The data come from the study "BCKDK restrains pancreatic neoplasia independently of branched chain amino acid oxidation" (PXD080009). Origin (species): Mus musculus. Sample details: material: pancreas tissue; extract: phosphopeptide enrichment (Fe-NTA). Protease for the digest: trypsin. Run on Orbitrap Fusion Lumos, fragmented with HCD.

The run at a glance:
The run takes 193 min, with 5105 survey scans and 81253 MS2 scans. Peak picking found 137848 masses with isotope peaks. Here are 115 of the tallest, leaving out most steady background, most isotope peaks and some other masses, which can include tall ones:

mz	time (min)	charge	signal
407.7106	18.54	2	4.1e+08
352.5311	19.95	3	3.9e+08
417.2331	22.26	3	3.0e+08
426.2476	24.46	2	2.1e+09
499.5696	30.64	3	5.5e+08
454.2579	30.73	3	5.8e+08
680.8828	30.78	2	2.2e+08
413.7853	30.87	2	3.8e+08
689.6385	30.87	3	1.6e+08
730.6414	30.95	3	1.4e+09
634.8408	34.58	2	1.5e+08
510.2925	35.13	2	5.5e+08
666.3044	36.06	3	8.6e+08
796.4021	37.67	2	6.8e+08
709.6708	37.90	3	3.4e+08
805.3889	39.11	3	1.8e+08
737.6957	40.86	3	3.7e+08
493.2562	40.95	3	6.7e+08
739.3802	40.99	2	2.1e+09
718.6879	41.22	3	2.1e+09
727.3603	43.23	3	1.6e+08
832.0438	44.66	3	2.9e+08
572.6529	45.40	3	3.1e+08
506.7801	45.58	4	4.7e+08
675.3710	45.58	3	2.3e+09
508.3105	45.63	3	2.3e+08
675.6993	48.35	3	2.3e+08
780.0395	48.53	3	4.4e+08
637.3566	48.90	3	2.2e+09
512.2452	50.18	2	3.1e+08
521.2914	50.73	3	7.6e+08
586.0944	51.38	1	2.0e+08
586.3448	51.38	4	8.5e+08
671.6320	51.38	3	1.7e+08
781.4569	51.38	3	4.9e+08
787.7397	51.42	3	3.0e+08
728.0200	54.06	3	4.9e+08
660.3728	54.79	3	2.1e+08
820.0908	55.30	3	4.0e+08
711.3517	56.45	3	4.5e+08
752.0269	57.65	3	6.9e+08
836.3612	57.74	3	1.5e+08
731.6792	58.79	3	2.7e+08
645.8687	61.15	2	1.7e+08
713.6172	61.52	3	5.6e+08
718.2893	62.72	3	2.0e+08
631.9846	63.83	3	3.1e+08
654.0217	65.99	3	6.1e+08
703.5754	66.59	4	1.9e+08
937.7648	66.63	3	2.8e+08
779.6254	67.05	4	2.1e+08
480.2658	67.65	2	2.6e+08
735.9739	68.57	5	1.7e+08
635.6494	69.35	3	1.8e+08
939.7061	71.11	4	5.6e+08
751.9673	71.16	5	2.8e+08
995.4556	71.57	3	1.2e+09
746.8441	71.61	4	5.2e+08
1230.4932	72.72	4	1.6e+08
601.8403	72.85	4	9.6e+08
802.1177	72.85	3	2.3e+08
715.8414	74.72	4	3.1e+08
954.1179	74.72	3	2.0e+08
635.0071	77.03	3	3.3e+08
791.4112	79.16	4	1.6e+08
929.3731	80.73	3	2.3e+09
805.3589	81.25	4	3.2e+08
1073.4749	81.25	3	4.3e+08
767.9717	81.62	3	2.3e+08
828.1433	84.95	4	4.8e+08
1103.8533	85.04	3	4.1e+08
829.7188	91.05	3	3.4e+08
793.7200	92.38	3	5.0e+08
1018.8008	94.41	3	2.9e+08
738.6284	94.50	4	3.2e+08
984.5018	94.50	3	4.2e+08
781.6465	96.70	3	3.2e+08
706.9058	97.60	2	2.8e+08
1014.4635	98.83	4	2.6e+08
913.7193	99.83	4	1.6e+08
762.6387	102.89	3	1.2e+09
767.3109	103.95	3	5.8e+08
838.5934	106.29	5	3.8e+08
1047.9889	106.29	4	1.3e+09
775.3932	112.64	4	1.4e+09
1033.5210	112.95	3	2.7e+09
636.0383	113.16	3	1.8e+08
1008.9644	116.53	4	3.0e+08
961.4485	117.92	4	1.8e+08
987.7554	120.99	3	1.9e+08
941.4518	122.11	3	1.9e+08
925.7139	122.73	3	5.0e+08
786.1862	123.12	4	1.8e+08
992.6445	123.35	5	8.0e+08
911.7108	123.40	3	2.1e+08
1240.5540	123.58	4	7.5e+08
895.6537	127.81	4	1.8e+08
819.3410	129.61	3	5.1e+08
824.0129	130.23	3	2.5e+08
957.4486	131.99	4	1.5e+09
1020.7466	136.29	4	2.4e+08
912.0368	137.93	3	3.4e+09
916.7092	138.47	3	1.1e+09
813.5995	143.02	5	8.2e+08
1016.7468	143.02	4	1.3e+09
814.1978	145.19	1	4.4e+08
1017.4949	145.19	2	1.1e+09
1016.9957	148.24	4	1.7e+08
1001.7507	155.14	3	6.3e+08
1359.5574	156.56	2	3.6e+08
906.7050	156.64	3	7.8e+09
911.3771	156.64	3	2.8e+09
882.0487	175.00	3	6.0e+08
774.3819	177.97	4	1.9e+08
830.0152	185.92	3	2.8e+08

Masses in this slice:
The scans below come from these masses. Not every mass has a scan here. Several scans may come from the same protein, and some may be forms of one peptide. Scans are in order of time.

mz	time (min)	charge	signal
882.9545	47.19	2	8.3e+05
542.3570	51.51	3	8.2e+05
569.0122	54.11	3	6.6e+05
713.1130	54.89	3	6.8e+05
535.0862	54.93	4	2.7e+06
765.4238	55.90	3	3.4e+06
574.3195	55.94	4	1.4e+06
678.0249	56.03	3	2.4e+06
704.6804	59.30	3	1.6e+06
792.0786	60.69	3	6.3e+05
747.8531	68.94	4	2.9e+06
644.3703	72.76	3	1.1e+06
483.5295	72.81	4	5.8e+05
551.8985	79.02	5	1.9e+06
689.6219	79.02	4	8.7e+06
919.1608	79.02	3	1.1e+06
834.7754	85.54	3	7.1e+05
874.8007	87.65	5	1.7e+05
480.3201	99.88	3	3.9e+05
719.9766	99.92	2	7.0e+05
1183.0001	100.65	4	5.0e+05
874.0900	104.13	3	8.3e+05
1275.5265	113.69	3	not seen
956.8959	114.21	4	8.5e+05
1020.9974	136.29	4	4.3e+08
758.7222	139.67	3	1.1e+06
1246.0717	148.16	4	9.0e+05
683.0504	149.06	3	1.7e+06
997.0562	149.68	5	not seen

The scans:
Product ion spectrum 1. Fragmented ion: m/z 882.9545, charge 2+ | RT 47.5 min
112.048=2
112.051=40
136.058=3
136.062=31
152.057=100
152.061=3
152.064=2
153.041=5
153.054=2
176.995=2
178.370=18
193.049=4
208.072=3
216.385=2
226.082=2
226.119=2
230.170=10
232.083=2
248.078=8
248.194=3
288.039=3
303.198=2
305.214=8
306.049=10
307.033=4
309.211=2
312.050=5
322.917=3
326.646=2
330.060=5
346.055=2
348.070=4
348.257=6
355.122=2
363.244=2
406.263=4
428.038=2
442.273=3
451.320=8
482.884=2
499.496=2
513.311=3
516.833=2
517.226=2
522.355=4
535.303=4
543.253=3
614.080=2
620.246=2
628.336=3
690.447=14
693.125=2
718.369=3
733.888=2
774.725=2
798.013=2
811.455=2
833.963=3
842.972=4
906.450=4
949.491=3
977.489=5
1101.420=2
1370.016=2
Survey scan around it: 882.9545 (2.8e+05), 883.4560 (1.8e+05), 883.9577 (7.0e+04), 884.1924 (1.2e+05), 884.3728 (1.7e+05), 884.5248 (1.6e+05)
Top hit: (tmtpro)-TENS(ph)TSAPAAK(tmtpro)
Conf.: low, 50%
Runners-up: (tmtpro)-TENSTS(ph)APAAK(tmtpro) (very low, 25%); (tmtpro)-TENST(ph)SAPAAK(tmtpro) (very low, 10%)
The fragments leave the site open.
From: Histone H1.0 (H1-0, P10922)
Identified fragments (top candidate): 305.214 intact tag, 406.263 b1, 451.320 y1, 522.355 y2, 535.303 b2, 690.447 y4, 718.369 b4-98, 833.963 precursor-98^2, 906.450 b6-98, 977.489 b7-98

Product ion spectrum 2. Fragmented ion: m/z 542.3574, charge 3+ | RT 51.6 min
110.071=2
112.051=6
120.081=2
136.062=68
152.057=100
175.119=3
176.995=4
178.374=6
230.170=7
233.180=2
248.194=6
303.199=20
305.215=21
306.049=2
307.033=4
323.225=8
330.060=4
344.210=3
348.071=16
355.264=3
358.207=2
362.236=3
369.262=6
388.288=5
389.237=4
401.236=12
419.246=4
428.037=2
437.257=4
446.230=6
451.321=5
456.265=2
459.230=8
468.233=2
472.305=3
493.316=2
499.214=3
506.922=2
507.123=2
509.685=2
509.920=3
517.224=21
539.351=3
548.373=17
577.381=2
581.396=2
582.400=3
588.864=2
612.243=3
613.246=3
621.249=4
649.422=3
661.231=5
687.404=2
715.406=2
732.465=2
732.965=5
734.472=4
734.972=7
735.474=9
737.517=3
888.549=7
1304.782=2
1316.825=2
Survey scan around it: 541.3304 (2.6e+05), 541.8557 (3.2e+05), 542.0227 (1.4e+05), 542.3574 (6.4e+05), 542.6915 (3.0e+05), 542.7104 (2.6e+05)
Top hit: (tmtpro)-K(tmtpro)PAATPK(tmtpro)
Conf.: high, 90%
From: Histone H1.0 (H1-0, P10922)
Identified fragments: 305.215 intact tag, 369.262 b1^2, 451.321 y1, 539.351 b5^2, 548.373 y2, 649.422 y3, 737.517 b1, 888.549 y6

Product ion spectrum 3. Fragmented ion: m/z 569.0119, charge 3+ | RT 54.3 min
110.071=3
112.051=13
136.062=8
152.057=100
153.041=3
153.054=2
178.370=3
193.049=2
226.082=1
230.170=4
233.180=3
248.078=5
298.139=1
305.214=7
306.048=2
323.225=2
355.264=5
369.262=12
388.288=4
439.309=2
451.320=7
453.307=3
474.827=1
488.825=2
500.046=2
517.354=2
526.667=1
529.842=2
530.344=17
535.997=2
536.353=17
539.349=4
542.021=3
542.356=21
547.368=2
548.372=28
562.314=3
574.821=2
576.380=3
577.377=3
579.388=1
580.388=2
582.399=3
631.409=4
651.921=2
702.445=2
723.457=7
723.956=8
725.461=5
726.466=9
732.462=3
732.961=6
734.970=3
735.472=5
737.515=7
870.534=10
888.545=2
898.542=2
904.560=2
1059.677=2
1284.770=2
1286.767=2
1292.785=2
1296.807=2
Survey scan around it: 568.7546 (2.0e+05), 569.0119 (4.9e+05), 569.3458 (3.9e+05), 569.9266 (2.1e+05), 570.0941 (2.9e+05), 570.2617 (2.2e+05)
Against scan 2, this peptide measures about 79.96 Da heavier. Shared peaks include scan 2's b1, b1^2, y1 and y2.
Top hit: (tmtpro)-K(tmtpro)PAAT(ph)PK(tmtpro)
Conf.: very high, 99%
From: Histone H1.0 (H1-0, P10922)
Identified fragments: 305.214 intact tag, 369.262 b1^2, 451.320 y1, 453.307 b3^2, 488.825 b4^2, 530.344 b5-98^2, 536.353 precursor-98^3, 548.372 y2, 631.409 y3-98, 702.445 y4-98, 737.515 b1, 870.534 y6-98, 1059.677 b5-98

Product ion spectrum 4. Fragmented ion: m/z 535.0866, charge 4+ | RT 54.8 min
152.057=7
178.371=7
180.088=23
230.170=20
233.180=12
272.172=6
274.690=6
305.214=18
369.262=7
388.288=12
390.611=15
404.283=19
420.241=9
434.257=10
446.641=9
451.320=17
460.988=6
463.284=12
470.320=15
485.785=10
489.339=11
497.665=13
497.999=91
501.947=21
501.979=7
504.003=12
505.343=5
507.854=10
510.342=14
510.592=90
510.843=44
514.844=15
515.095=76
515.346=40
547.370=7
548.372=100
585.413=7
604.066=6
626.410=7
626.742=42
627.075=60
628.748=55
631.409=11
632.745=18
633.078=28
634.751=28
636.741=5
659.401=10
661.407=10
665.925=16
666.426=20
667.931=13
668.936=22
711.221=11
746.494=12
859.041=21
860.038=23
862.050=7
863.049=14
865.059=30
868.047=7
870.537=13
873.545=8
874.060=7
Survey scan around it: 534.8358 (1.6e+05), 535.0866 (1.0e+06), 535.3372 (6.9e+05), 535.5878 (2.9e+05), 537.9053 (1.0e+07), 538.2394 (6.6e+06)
Against scan 3, this peptide measures about 432.30 Da heavier. Recurring here: scan 3's b1^2, y1 and y2.
Top hit: (tmtpro)-K(tmtpro)K(tmtpro)PAAT(ph)PK(tmtpro)
Conf.: very high, 99%
From: Histone H1.0 (H1-0, P10922)
Identified fragments: 274.690 y2^2, 305.214 intact tag, 369.262 b1^2, 390.611 b2^3, 446.641 b4^3, 451.320 y1, 470.320 b5^3, 510.592 precursor-98^4, 510.843 precursor-98^4+i, 548.372 y2, 585.413 b2^2, 631.409 y3-98, 746.494 b6-98^2, 870.537 y6-98

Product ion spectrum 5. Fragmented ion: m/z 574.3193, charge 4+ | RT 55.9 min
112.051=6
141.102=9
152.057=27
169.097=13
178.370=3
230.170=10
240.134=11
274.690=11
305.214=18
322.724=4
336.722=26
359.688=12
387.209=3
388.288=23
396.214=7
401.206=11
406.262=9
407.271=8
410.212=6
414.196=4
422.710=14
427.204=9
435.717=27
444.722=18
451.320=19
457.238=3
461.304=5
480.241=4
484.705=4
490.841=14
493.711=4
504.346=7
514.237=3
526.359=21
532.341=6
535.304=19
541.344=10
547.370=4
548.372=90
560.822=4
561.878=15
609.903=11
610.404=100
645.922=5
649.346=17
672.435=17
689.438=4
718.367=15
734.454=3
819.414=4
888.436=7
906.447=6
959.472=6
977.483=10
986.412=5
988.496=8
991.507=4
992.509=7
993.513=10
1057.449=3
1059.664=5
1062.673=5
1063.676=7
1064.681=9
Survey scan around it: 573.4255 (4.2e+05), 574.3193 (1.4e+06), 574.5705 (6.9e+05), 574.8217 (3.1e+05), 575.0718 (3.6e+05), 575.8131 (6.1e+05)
Top hit: (tmtpro)-TENS(ph)TSAPAAK(tmtpro)PK(tmtpro)
Conf.: very high, 98%
From: Histone H1.0 (H1-0, P10922)
Identified fragments: 141.102 int. AP-28, 169.097 int. AP, 240.134 int. APA, 274.690 y2^2, 305.214 intact tag, 406.262 b1, 407.271 y6^3, 451.320 y1, 490.841 y3^2, 504.346 int. AK(tmtpro), 526.359 y4^2, 535.304 b2, 548.372 y2, 561.878 y5^2, 610.404 y6^2, 645.922 y7^2, 649.346 b3, 672.435 int. PAAK(tmtpro), 689.438 y8^2, 718.367 b4-98, 819.414 b5-98, 906.447 b6-98, 977.483 b7-98, 986.412 b6-18, 1057.449 b7-18

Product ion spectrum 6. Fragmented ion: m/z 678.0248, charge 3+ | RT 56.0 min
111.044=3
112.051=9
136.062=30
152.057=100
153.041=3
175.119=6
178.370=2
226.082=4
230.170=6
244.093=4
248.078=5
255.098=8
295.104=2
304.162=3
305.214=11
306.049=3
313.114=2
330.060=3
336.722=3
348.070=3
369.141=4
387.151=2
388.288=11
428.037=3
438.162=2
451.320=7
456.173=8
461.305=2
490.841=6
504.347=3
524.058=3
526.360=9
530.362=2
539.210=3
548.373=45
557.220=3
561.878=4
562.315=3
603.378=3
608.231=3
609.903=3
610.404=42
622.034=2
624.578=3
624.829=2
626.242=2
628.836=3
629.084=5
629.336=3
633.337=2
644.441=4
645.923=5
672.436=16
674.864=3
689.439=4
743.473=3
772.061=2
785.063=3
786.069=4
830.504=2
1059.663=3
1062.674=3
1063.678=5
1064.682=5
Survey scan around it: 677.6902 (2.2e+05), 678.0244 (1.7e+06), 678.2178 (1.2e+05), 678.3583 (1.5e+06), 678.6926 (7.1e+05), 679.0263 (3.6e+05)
Against scan 5, this peptide measures about 262.20 Da lighter. The peaks in common include that scan's y1, y2, y3^2, y4^2, y5^2, y6^2, y7^2 and y8^2. Shifted by that mass: scan 5's b3 to 387.151.
Top hit: (ac)-TENS(ph)TSAPAAK(tmtpro)PK(tmtpro)
Conf.: high, 85%
Runners-up: (ac)-T(ph)ENSTSAPAAK(tmtpro)PK(tmtpro) (very low, 10%)
The fragments leave the site open.
From: Histone H1.0 (H1-0, P10922)
Identified fragments (top candidate): 255.098 b2-18, 305.214 intact tag, 369.141 b3-18, 387.151 b3, 451.320 y1, 456.173 b4-98, 490.841 y3^2, 526.360 y4^2, 530.362 y2-18, 548.373 y2, 557.220 b5-98, 561.878 y5^2, 610.404 y6^2, 645.923 y7^2, 672.436 int. PAAK(tmtpro), 689.439 y8^2

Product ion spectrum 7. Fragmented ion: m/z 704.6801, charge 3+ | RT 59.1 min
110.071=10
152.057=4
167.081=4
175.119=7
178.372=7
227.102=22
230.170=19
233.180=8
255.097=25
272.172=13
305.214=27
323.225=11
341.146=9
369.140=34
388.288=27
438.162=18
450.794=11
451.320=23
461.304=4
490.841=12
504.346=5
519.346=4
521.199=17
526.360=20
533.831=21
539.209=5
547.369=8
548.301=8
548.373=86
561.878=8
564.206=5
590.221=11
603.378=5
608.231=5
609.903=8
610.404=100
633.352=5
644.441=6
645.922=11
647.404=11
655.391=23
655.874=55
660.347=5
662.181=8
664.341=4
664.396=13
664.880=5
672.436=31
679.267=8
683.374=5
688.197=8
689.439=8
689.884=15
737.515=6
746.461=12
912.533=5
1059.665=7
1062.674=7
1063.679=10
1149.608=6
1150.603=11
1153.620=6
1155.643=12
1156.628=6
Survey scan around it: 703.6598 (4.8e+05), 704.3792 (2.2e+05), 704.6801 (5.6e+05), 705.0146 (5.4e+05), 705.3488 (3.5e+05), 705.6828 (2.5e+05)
Against scan 6, the neutral mass is about 79.97 Da heavier. Recurring here: that scan's y1, y2, y3^2, y4^2, y5^2, y6^2, y7^2 and y8^2.
Top hit: (ac)-T(ph)ENS(ph)TSAPAAK(tmtpro)PK(tmtpro)
Conf.: moderate, 70%
Runners-up: (ac)-T(ph)ENST(ph)SAPAAK(tmtpro)PK(tmtpro) (very low, 25%)
The fragments leave the site open.
From: Histone H1.0 (H1-0, P10922)
Identified fragments (top candidate): 255.097 b2-98, 305.214 intact tag, 369.140 b3-98, 451.320 y1, 490.841 y3^2, 526.360 y4^2, 548.373 y2, 561.878 y5^2, 610.404 y6^2, 645.922 y7^2, 672.436 int. PAAK(tmtpro), 689.439 y8^2

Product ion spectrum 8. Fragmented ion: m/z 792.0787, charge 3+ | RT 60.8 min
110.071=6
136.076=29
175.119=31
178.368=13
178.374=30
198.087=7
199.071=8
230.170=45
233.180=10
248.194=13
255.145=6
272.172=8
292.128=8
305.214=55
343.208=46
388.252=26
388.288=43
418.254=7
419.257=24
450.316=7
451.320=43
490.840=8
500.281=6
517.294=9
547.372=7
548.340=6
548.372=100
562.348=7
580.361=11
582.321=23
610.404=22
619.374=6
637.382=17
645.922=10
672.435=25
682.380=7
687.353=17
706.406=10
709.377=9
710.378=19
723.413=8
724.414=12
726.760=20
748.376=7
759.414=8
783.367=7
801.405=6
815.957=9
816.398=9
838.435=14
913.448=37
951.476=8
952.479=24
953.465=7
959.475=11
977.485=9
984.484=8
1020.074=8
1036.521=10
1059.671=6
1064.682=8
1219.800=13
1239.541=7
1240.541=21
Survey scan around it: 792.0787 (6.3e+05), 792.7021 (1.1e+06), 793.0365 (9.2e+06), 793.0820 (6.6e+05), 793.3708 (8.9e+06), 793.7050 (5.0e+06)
Relative to scan 5, this peptide measures about 79.97 Da heavier. The peaks in common include that scan's y1, y2, y3^2, y6^2 and y7^2.
Top hit: (tmtpro)-T(ph)ENS(ph)TSAPAAK(tmtpro)PK(tmtpro)
Conf.: low, 50%
Runners-up: (tmtpro)-T(ph)ENSTS(ph)APAAK(tmtpro)PK(tmtpro) (very low, 15%); (tmtpro)-T(ph)ENST(ph)SAPAAK(tmtpro)PK(tmtpro) (very low, 15%); (tmtpro)-TENS(ph)T(ph)SAPAAK(tmtpro)PK(tmtpro) (very low, 5%)
The fragments leave the site open.
From: Histone H1.0 (H1-0, P10922)
Identified fragments (top candidate): 305.214 intact tag, 451.320 y1, 490.840 y3^2, 517.294 b2-98, 548.372 y2, 610.404 y6^2, 645.922 y7^2, 672.435 int. PAAK(tmtpro), 759.414 precursor-98^3, 1219.800 y6

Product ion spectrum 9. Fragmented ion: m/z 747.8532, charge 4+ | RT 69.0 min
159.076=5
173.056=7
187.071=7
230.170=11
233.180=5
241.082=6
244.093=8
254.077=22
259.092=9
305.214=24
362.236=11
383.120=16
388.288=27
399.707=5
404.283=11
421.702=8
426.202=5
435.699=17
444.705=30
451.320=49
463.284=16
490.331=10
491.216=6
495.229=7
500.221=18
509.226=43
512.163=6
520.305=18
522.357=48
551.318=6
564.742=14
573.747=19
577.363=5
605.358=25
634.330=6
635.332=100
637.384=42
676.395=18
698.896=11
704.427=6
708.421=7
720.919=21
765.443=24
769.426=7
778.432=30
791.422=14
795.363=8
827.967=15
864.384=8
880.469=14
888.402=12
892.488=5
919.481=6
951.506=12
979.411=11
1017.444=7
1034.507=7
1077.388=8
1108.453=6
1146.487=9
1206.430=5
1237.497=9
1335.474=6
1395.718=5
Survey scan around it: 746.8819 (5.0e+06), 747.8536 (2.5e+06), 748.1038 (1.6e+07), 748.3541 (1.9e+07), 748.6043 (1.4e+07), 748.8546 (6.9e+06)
Top hit: unidentified

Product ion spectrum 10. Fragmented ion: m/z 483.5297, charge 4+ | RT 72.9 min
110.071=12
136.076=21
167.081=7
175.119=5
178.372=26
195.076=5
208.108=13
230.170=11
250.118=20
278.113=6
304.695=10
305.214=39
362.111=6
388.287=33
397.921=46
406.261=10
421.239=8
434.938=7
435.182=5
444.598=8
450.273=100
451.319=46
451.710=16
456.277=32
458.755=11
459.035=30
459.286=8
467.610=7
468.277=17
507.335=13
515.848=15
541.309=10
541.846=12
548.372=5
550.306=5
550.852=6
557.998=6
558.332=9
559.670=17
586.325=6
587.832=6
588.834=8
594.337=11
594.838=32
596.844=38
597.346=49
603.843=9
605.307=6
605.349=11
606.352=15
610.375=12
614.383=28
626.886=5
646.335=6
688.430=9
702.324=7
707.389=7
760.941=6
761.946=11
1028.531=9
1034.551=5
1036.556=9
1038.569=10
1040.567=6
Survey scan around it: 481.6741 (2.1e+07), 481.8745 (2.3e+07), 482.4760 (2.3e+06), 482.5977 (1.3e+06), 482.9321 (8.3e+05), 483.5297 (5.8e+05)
Top hit: (tmtpro)-YIK(tmtpro)S(ph)HYK(tmtpro)
Conf.: high, 95%
From: Histone H1.0 (H1-0, P10922)
Identified fragments: 110.071 imm. H, 136.076 imm. Y, 305.214 intact tag, 451.319 y1, 459.035 precursor-98^4, 459.286 precursor-98^4+i, 468.277 b1, 507.335 b3^2, 541.846 b4-98^2, 597.346 y2-17, 610.375 b5-98^2, 614.383 y2, 626.886 y5-98^2

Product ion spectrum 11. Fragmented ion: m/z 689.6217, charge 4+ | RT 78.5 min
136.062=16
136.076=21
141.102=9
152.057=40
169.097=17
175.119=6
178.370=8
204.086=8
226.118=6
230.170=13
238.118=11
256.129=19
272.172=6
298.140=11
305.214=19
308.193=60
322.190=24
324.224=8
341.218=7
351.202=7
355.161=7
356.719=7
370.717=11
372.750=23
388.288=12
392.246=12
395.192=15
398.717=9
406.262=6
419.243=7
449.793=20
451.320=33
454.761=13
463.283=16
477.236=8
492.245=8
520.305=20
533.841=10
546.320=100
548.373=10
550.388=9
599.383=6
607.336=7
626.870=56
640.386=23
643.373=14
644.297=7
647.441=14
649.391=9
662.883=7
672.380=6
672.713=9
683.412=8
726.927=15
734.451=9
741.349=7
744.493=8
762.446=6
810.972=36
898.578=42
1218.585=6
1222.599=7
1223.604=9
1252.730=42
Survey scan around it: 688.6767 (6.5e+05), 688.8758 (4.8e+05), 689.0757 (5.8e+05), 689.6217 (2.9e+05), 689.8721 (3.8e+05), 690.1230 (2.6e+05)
Top hit: (tmtpro)-SAT(ph)PPPAEPASLPQEPPK(tmtpro)PR
Conf.: very high, 99%
From: Ras GTPase-activating protein-binding protein 2 (G3bp2, Q3U931)
Identified fragments: 175.119 y1, 238.118 int. PAS-18, 256.129 int. PAS, 272.172 y2, 298.140 int. PAE, 305.214 intact tag, 355.161 int. PQE, 392.246 b1, 395.192 int. PPAE, 449.793 y5^2, 463.283 b2, 492.245 int. PPPAE, 546.320 b3-98, 626.870 y8^2, 643.373 b4-98, 644.297 b3, 672.380 y16^3, 672.713 y16^3+i, 683.412 y9^2, 726.927 y10^2, 741.349 b4, 762.446 y11^2, 810.972 y12^2, 898.578 y5, 1252.730 y8

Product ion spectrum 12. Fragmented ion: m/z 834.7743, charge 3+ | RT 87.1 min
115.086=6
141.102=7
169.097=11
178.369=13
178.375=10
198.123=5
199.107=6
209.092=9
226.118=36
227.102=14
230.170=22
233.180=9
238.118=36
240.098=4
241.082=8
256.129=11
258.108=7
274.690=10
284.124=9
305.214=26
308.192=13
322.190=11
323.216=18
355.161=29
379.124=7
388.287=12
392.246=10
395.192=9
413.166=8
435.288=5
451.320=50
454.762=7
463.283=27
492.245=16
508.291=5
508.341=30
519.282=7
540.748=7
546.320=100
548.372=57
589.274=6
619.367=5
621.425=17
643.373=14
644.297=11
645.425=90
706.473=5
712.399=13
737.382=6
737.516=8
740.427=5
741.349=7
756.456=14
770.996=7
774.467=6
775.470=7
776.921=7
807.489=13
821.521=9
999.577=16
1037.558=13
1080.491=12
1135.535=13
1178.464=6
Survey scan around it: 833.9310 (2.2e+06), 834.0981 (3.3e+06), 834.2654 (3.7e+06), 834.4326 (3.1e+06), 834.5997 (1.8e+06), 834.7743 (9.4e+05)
Against scan 11, this peptide measures about 253.16 Da lighter. The peaks in common include scan 11's b1, b2, b3 and b4. Moved by the same mass, divided by the ion's charge: scan 11's y5 to 645.425 (y3 here), y5^2 to 323.216 (y3^2 here), y8 to 999.577 (y6 here).
Top hit: (tmtpro)-SAT(ph)PPPAEPASLPQEPPK(tmtpro)
Conf.: very high, 99%
From: Ras GTPase-activating protein-binding protein 2 (G3bp2, Q3U931)
Identified fragments: 141.102 int. PA-28, 169.097 int. PA, 198.123 int. PQ-28, 199.107 int. EP-28, 209.092 int. EP-18, 226.118 int. PQ, 227.102 int. EP, 238.118 int. PAS-18, 240.098 int. QE-18, 256.129 int. PAS, 258.108 int. QE, 274.690 y2^2, 305.214 intact tag, 323.216 y3^2, 355.161 int. PQE, 392.246 b1, 395.192 int. PPAE, 435.288 a2, 451.320 y1, 463.283 b2, 492.245 int. PPPAE, 546.320 b3-98, 548.372 y2, 643.373 b4-98, 644.297 b3, 645.425 y3, 740.427 b5-98, 741.349 b4, 756.456 y4-18, 774.467 y4, 999.577 y6, 1037.558 b8-98, 1135.535 b8

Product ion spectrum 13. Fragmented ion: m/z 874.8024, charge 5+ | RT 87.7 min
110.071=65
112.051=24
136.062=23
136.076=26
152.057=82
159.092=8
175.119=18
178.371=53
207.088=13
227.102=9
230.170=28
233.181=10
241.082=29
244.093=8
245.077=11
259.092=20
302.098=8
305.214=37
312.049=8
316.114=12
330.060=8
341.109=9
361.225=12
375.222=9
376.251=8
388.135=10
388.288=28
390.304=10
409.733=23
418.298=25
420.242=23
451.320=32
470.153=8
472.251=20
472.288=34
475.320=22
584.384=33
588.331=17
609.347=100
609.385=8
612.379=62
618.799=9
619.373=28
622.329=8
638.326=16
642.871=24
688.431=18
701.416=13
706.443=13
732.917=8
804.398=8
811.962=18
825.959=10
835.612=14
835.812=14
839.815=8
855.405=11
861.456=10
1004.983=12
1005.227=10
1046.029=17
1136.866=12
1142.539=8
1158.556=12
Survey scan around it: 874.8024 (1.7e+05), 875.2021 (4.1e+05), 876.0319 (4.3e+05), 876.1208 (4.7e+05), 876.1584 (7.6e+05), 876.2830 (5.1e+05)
Top hit: (tmtpro)-IGHHS(ph)TSDDSSAYRS(ph)VDEVNYWDK(tmtpro)QDHPISR
Conf.: very low, 15%
Runners-up: (tmtpro)-IGHHS(ph)TSDDS(ph)SAYRSVDEVNYWDK(tmtpro)QDHPISR (very low, 15%); (tmtpro)-IGHHS(ph)TSDDSS(ph)AYRSVDEVNYWDK(tmtpro)QDHPISR (very low, 15%); (tmtpro)-IGHHS(ph)TSDDSSAY(ph)RSVDEVNYWDK(tmtpro)QDHPISR (very low, 5%); something unlisted (low, 50%)
The fragments leave the site open.
From: 2-oxoisovalerate dehydrogenase subunit alpha, mitochondrial (Bckdha, P50136), if the peptide is right
Identified fragments (top candidate): 110.071 imm. H, 136.076 imm. Y, 159.092 imm. W, 175.119 y1, 305.214 intact tag, 375.222 b4^2, 390.304 a1, 409.733 b5-98^2, 418.298 b1, 472.288 y4, 475.320 b2, 584.384 a3, 609.347 y5, 612.379 b3, 618.799 b9-98^2, 642.871 y8^2, 1046.029 y14^2

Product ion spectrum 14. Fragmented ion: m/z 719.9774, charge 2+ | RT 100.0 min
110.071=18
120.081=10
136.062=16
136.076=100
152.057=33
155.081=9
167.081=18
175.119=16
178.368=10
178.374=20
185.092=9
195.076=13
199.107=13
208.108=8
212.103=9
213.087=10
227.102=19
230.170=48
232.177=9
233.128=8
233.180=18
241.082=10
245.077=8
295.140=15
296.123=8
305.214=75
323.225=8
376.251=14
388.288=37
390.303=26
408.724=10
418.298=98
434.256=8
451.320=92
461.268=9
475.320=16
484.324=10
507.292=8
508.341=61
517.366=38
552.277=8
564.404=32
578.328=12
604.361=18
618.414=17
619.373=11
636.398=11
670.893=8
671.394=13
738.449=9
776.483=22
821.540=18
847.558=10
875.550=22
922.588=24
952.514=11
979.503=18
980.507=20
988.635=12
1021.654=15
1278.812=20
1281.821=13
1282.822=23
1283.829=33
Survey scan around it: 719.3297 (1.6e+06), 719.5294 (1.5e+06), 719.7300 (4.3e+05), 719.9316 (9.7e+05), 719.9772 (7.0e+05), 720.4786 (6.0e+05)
Top hit: (tmtpro)-LVTTGVLK(tmtpro)
Conf.: very high, 99%
From: Histone H1.0 (H1-0, P10922)
Identified fragments: 305.214 intact tag, 390.303 a1, 418.298 b1, 451.320 y1, 517.366 b2, 564.404 y2, 618.414 b3, 776.483 b5, 821.540 y5, 847.558 a6, 875.550 b6, 922.588 y6, 988.635 b7, 1021.654 y7

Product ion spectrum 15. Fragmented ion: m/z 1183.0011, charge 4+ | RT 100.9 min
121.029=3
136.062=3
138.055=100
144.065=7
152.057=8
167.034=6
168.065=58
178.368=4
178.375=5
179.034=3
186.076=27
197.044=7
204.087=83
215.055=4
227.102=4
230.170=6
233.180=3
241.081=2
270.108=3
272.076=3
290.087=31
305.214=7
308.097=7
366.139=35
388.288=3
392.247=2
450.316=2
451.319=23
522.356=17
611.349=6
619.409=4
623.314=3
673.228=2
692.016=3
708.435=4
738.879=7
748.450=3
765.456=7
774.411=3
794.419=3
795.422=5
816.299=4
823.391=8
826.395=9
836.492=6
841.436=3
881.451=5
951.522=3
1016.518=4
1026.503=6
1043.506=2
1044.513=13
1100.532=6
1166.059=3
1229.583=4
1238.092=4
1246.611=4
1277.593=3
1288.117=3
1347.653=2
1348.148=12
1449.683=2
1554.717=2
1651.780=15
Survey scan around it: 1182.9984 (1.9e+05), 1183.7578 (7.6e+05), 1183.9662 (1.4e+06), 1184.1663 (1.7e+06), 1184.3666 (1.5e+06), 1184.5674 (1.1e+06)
Top hit: (tmtpro)-N(HexNAc4Hex5NeuGc2)ATSYPPMC(cam)SQDAGWAK(tmtpro)
Conf.: high, 90%
From: Carboxylesterase 1C (Ces1c, P23953)
Identified fragments: 138.055 oxonium HexNAc fragment, 144.065 oxonium HexNAc fragment, 168.065 oxonium HexNAc-2H2O, 186.076 oxonium HexNAc-H2O, 204.087 oxonium HexNAc, 290.087 oxonium NeuGc-H2O, 305.214 intact tag, 308.097 oxonium NeuGc, 366.139 oxonium HexHexNAc, 451.319 y1, 522.356 y2, 708.435 y3, 765.456 y4, 826.395 y12^2, 836.492 y5, 841.436 b5, 951.522 y6, 1246.611 Y0^2, 1348.148 Y1^2, 1449.683 Y2^2, 1651.780 y12

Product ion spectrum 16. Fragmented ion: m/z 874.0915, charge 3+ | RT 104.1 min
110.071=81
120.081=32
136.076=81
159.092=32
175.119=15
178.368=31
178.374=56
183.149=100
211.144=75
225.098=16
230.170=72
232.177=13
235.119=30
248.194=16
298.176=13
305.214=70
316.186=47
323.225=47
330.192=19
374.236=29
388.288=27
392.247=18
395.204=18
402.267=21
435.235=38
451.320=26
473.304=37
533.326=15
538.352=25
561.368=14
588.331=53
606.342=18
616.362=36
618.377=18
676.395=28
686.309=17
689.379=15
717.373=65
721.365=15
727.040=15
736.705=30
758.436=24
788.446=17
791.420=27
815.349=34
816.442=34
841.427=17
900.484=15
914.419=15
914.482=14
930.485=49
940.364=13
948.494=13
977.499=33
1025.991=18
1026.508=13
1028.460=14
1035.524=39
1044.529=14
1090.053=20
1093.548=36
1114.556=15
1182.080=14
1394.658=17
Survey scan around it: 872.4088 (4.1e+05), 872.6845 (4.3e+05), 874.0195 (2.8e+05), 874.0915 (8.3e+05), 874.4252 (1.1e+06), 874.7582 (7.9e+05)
Top hit: (tmtpro)-S(ph)VDEVNYWDK(tmtpro)QDHPIS
Conf.: very high, 99%
From: 2-oxoisovalerate dehydrogenase subunit alpha, mitochondrial (Bckdha, P50136)
Identified fragments: 110.071 imm. H, 136.076 imm. Y, 159.092 imm. W, 298.176 y3-18, 305.214 intact tag, 316.186 y3, 435.235 y4-18, 473.304 b2-98, 588.331 b3-98, 676.395 int. DK(tmtpro)Q, 686.309 b3, 717.373 b4-98, 791.420 int. DK(tmtpro)QD, 815.349 b4, 816.442 b5-98, 841.427 precursor-98^3, 914.419 b5, 930.485 b6-98, 1028.460 b6, 1035.524 b12-98^2, 1093.548 b7-98, 1394.658 b9-98

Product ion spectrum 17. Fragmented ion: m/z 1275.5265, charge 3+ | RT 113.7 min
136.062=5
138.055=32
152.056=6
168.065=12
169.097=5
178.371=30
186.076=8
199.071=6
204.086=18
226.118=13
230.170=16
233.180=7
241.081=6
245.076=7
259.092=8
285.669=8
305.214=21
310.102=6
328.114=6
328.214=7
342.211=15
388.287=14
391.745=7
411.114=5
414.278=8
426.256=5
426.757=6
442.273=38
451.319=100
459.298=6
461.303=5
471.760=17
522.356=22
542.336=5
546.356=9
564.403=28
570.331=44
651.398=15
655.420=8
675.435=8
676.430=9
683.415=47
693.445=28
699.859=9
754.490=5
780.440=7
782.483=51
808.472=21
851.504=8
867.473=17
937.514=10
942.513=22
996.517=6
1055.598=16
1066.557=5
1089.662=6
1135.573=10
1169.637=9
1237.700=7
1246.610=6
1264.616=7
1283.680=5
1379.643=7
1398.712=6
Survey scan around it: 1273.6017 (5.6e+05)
Top hit: (tmtpro)-HQIVC(cam)INNDLS(ph)EEES(ph)DDES(ph)EEDEIK(tmtpro)
Conf.: high, 90%
From: Nucleoplasmin-3 (Npm3, Q9CPP0)
Identified fragments: 241.081 int. EE-18, 245.076 int. DE, 259.092 int. EE, 285.669 b2^2, 305.214 intact tag, 342.211 b3^2, 391.745 b4^2, 414.278 a1, 442.273 b1, 451.319 y1, 471.760 b5^2, 542.336 a2, 564.403 y2, 570.331 b2, 655.420 a3, 675.435 y3-18, 683.415 b3, 693.445 y3, 699.859 b9^2, 754.490 a4, 782.483 b4, 808.472 y4, 937.514 y5, 942.513 b5, 1055.598 b6, 1066.557 y6, 1135.573 y7-98, 1169.637 b7, 1264.616 y8-98, 1283.680 b8, 1379.643 y9-98, 1398.712 b9

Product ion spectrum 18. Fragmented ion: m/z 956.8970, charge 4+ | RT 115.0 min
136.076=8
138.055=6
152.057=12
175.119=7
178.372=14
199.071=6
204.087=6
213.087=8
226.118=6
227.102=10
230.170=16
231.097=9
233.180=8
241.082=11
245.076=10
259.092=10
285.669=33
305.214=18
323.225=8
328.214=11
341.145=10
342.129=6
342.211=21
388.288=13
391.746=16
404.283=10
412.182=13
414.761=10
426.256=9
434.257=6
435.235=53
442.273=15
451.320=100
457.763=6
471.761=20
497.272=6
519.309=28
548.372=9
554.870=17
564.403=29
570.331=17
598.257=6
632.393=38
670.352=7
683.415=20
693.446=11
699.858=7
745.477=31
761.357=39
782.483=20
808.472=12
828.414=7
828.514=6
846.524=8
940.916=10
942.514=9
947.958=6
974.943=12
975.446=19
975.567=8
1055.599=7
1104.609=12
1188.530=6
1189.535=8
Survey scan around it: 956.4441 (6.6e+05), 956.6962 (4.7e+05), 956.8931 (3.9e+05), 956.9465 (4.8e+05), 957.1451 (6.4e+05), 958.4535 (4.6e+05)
The same neutral mass as scan 17, in a different charge state. The peaks in common include scan 17's b5, b5^2, b6, b9^2, y1, y2, y3 and y4.
Top hit: (tmtpro)-HQIVC(cam)INNDLS(ph)EEES(ph)DDES(ph)EEDEIK(tmtpro)
Conf.: moderate, 75%
Runners-up: something unlisted (very low, 25%)
From: Nucleoplasmin-3 (Npm3, Q9CPP0), if the peptide is right
Identified fragments: 285.669 b2^2, 305.214 intact tag, 342.211 b3^2, 391.746 b4^2, 442.273 b1, 451.320 y1, 471.761 b5^2, 564.403 y2, 570.331 b2, 683.415 b3, 693.446 y3, 699.858 b9^2, 782.483 b4, 808.472 y4, 942.514 b5, 1055.599 b6

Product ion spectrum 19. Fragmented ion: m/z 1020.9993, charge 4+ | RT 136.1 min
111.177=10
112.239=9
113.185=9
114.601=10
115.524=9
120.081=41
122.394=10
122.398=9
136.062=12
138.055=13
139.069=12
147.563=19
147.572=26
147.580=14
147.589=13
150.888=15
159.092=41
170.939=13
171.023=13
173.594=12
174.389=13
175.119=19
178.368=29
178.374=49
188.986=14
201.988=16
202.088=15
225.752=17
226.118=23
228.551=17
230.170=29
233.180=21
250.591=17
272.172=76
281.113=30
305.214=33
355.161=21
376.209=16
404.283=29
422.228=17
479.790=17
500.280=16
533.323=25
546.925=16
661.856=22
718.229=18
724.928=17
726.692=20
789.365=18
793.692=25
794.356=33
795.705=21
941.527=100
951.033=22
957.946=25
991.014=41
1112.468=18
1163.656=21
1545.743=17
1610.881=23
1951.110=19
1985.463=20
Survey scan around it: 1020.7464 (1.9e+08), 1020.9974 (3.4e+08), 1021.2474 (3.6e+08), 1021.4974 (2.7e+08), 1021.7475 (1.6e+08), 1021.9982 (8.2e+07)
Top hit: unidentified

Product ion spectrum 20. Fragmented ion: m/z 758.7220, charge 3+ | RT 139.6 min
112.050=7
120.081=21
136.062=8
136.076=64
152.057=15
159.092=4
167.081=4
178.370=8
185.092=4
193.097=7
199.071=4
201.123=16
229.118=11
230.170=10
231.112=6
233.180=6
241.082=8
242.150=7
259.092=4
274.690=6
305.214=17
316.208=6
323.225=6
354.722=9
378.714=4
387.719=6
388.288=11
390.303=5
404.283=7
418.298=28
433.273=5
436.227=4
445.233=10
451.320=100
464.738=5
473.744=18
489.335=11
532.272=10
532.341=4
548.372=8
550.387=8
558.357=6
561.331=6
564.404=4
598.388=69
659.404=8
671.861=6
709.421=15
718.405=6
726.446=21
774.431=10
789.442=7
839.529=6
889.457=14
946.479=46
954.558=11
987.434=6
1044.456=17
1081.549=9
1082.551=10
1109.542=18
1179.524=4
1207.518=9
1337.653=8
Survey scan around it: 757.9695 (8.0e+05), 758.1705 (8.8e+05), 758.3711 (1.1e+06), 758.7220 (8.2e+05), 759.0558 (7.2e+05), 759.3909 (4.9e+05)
Top hit: (tmtpro)-LAS(ph)TDDGYIDLQFK(tmtpro)
Conf.: high, 85%
Runners-up: (tmtpro)-LAST(ph)DDGYIDLQFK(tmtpro) (very low, 15%)
The fragments leave the site open.
From: Transmembrane protein 230 (Tmem230, Q8CIB6)
Identified fragments (top candidate): 120.081 imm. F, 136.076 imm. Y, 201.123 int. ID-28, 229.118 int. ID, 242.150 int. LQ, 305.214 intact tag, 390.303 a1, 418.298 b1, 451.320 y1, 489.335 b2, 558.357 b3-98, 598.388 y2, 659.404 b4-98, 709.421 y3-17, 726.446 y3, 774.431 b5-98, 839.529 y4, 889.457 b6-98, 946.479 b7-98, 954.558 y5, 987.434 b6, 1044.456 b7, 1109.542 b8-98, 1179.524 a8, 1207.518 b8, 1337.653 b10-98

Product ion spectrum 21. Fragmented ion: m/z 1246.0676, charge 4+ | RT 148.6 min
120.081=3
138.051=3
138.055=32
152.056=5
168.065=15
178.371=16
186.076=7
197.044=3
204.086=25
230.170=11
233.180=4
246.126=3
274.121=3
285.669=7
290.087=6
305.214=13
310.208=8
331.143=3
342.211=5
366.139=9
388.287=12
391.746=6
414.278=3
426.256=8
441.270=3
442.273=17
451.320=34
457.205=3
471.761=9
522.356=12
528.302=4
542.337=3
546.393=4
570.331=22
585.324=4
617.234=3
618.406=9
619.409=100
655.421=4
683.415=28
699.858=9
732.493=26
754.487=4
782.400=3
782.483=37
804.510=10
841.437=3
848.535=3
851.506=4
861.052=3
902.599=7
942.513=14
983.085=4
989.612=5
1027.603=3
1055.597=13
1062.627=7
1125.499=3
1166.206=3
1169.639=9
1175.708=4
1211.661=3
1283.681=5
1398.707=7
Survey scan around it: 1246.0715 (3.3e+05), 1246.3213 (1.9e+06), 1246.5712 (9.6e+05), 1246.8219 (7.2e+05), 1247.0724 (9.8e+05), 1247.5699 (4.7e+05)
Relative to scan 17, the neutral mass is about 1156.68 Da heavier. Recurring here: that scan's b5, b5^2, b6, b7, b8, b9, b9^2 and y1.
Top hit: (tmtpro)-HQIVC(cam)INNDLS(ph)EEES(ph)DDES(ph)EEDEIK(tmtpro)LC(cam)GILPAK(tmtpro)
Conf.: high, 85%
Runners-up: something unlisted (very low, 15%)
From: Nucleoplasmin-3 (Npm3, Q9CPP0)
Identified fragments: 246.126 int. C(cam)I-28, 274.121 int. C(cam)I, 285.669 b2^2, 305.214 intact tag, 310.208 y3^2, 331.143 int. LC(cam)G, 342.211 b3^2, 391.746 b4^2, 414.278 a1, 442.273 b1, 451.320 y1, 457.205 int. INND, 471.761 b5^2, 522.356 y2, 528.302 b6^2, 542.337 a2, 546.393 int. IK(tmtpro), 570.331 b2, 585.324 b7^2, 619.409 y3, 655.421 a3, 683.415 b3, 699.858 b9^2, 732.493 y4, 754.487 a4, 782.483 b4, 804.510 y9^2, 861.052 y10^2, 902.599 y6, 942.513 b5, 983.085 y12^2, 1027.603 a6, 1055.597 b6, 1062.627 y7, 1169.639 b7, 1175.708 y8, 1283.681 b8, 1398.707 b9

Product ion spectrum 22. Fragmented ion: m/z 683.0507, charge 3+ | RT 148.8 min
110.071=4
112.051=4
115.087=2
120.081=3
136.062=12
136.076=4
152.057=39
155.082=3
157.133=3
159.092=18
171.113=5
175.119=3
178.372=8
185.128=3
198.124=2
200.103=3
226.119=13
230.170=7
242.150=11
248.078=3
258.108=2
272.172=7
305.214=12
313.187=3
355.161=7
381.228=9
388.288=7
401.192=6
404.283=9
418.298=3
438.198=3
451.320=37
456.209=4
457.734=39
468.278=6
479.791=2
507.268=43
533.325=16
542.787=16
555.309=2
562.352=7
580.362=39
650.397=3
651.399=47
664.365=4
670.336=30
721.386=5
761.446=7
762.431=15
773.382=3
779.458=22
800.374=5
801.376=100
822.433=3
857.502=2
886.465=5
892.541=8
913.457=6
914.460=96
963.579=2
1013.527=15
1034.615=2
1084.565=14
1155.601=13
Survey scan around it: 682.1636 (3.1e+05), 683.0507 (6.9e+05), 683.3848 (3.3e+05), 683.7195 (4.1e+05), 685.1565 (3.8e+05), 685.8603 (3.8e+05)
Top hit: (tmtpro)-YSDMIVAAIQAEK(tmtpro)
Conf.: very high, 99%
From: Histone H1.0 (H1-0, P10922)
Identified fragments: 136.076 imm. Y, 157.133 int. AI-28, 171.113 int. VA, 185.128 int. AI, 200.103 int. QA, 242.150 int. IQ, 305.214 intact tag, 313.187 int. AIQ, 381.228 y4-18^2, 451.320 y1, 468.278 b1, 555.309 b2, 562.352 y2-18, 580.362 y2, 651.399 y3, 670.336 b3, 761.446 y4-18, 762.431 y4-17, 773.382 a4, 779.458 y4, 801.376 b4, 886.465 a5, 892.541 y5, 914.460 b5, 963.579 y6, 1013.527 b6, 1034.615 y7, 1084.565 b7, 1155.601 b8

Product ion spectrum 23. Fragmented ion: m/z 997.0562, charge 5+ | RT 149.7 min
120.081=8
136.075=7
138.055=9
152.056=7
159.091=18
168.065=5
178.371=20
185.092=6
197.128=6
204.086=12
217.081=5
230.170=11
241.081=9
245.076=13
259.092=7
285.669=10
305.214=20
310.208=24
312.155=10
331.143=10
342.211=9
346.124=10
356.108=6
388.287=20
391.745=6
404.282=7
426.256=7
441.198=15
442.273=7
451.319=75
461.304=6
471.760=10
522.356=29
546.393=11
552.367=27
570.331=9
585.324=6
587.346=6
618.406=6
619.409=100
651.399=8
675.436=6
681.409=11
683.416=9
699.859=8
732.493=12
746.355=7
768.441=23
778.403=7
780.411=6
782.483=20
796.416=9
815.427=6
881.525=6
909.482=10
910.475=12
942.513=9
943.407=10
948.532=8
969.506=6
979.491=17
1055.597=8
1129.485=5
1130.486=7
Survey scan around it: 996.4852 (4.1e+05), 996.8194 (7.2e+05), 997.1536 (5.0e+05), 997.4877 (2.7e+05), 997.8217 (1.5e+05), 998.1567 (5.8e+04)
Same neutral mass as scan 21, in a different charge state. Recurring here: scan 21's b6, b7^2, b9^2, y1, y2, y3, y3^2 and y4.
Top hit: (tmtpro)-HQIVC(cam)INNDLS(ph)EEES(ph)DDES(ph)EEDEIK(tmtpro)LC(cam)GILPAK(tmtpro)
Conf.: moderate, 70%
Runners-up: something unlisted (very low, 30%)
From: Nucleoplasmin-3 (Npm3, Q9CPP0), if the peptide is right
Identified fragments: 217.081 int. DE-28, 241.081 int. EE-18, 245.076 int. DE, 259.092 int. EE, 285.669 b2^2, 305.214 intact tag, 310.208 y3^2, 331.143 int. LC(cam)G, 342.211 b3^2, 391.745 b4^2, 442.273 b1, 451.319 y1, 471.760 b5^2, 522.356 y2, 546.393 int. IK(tmtpro), 570.331 b2, 585.324 b7^2, 619.409 y3, 675.436 int. EIK(tmtpro), 683.416 b3, 699.859 b9^2, 732.493 y4, 782.483 b4, 942.513 b5, 1055.597 b6

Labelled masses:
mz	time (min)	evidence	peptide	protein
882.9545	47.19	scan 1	(tmtpro)-TENS(ph)TSAPAAK(tmtpro) (site uncertain)	H1-0
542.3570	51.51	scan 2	(tmtpro)-K(tmtpro)PAATPK(tmtpro)	H1-0
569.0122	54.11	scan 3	(tmtpro)-K(tmtpro)PAAT(ph)PK(tmtpro)	H1-0
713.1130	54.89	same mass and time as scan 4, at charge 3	(tmtpro)-K(tmtpro)K(tmtpro)PAAT(ph)PK(tmtpro)	H1-0
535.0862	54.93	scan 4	(tmtpro)-K(tmtpro)K(tmtpro)PAAT(ph)PK(tmtpro)	H1-0
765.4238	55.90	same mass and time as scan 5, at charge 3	(tmtpro)-TENS(ph)TSAPAAK(tmtpro)PK(tmtpro)	H1-0
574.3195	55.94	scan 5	(tmtpro)-TENS(ph)TSAPAAK(tmtpro)PK(tmtpro)	H1-0
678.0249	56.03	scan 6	(ac)-TENS(ph)TSAPAAK(tmtpro)PK(tmtpro) (site uncertain)	H1-0
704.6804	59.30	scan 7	(ac)-T(ph)ENS(ph)TSAPAAK(tmtpro)PK(tmtpro) (site uncertain)	H1-0
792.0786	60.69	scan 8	(tmtpro)-T(ph)ENS(ph)TSAPAAK(tmtpro)PK(tmtpro) (site uncertain)	H1-0
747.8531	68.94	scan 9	no label	-
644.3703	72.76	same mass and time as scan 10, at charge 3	(tmtpro)-YIK(tmtpro)S(ph)HYK(tmtpro)	H1-0
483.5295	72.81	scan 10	(tmtpro)-YIK(tmtpro)S(ph)HYK(tmtpro)	H1-0
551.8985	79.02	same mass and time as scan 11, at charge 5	(tmtpro)-SAT(ph)PPPAEPASLPQEPPK(tmtpro)PR	G3bp2
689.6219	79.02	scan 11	(tmtpro)-SAT(ph)PPPAEPASLPQEPPK(tmtpro)PR	G3bp2
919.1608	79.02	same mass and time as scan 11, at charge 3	(tmtpro)-SAT(ph)PPPAEPASLPQEPPK(tmtpro)PR	G3bp2
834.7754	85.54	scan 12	(tmtpro)-SAT(ph)PPPAEPASLPQEPPK(tmtpro)	G3bp2
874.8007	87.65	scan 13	(tmtpro)-IGHHS(ph)TSDDSSAYRS(ph)VDEVNYWDK(tmtpro)QDHPISR (only a guess)	Bckdha, if the peptide is right
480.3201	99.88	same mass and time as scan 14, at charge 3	(tmtpro)-LVTTGVLK(tmtpro)	H1-0
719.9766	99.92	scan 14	(tmtpro)-LVTTGVLK(tmtpro)	H1-0
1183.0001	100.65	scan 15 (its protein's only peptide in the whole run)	(tmtpro)-N(HexNAc4Hex5NeuGc2)ATSYPPMC(cam)SQDAGWAK(tmtpro)	Ces1c (rests on one peptide)
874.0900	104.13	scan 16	(tmtpro)-S(ph)VDEVNYWDK(tmtpro)QDHPIS	Bckdha
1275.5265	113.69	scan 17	(tmtpro)-HQIVC(cam)INNDLS(ph)EEES(ph)DDES(ph)EEDEIK(tmtpro)	Npm3
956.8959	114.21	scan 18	(tmtpro)-HQIVC(cam)INNDLS(ph)EEES(ph)DDES(ph)EEDEIK(tmtpro) (uncertain)	Npm3, if the peptide is right
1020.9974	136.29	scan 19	no label	-
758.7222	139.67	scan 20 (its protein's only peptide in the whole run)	(tmtpro)-LAS(ph)TDDGYIDLQFK(tmtpro) (site uncertain)	Tmem230 (rests on one peptide)
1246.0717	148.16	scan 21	(tmtpro)-HQIVC(cam)INNDLS(ph)EEES(ph)DDES(ph)EEDEIK(tmtpro)LC(cam)GILPAK(tmtpro)	Npm3
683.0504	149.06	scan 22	(tmtpro)-YSDMIVAAIQAEK(tmtpro)	H1-0
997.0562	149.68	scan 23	(tmtpro)-HQIVC(cam)INNDLS(ph)EEES(ph)DDES(ph)EEDEIK(tmtpro)LC(cam)GILPAK(tmtpro) (uncertain)	Npm3, if the peptide is right

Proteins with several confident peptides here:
- Scans 1, 2, 3, 4, 5, 6, 7, 8, 10, 14 and 22: 7 peptides of Histone H1.0 (H1-0, P10922). These scans cover residues 2-14, 28-40, 53-59, 75-82 and 148-155 of its 194 residues.
- Scans 11 and 12: 2 peptides of Ras GTPase-activating protein-binding protein 2 (G3bp2, Q3U931). These scans cover residues 225-244 of its 448 residues.
- Scans 17 and 21: 2 peptides of Nucleoplasmin-3 (Npm3, Q9CPP0). These scans cover residues 137-169 of its 175 residues. Scans 18 and 23 may belong here too.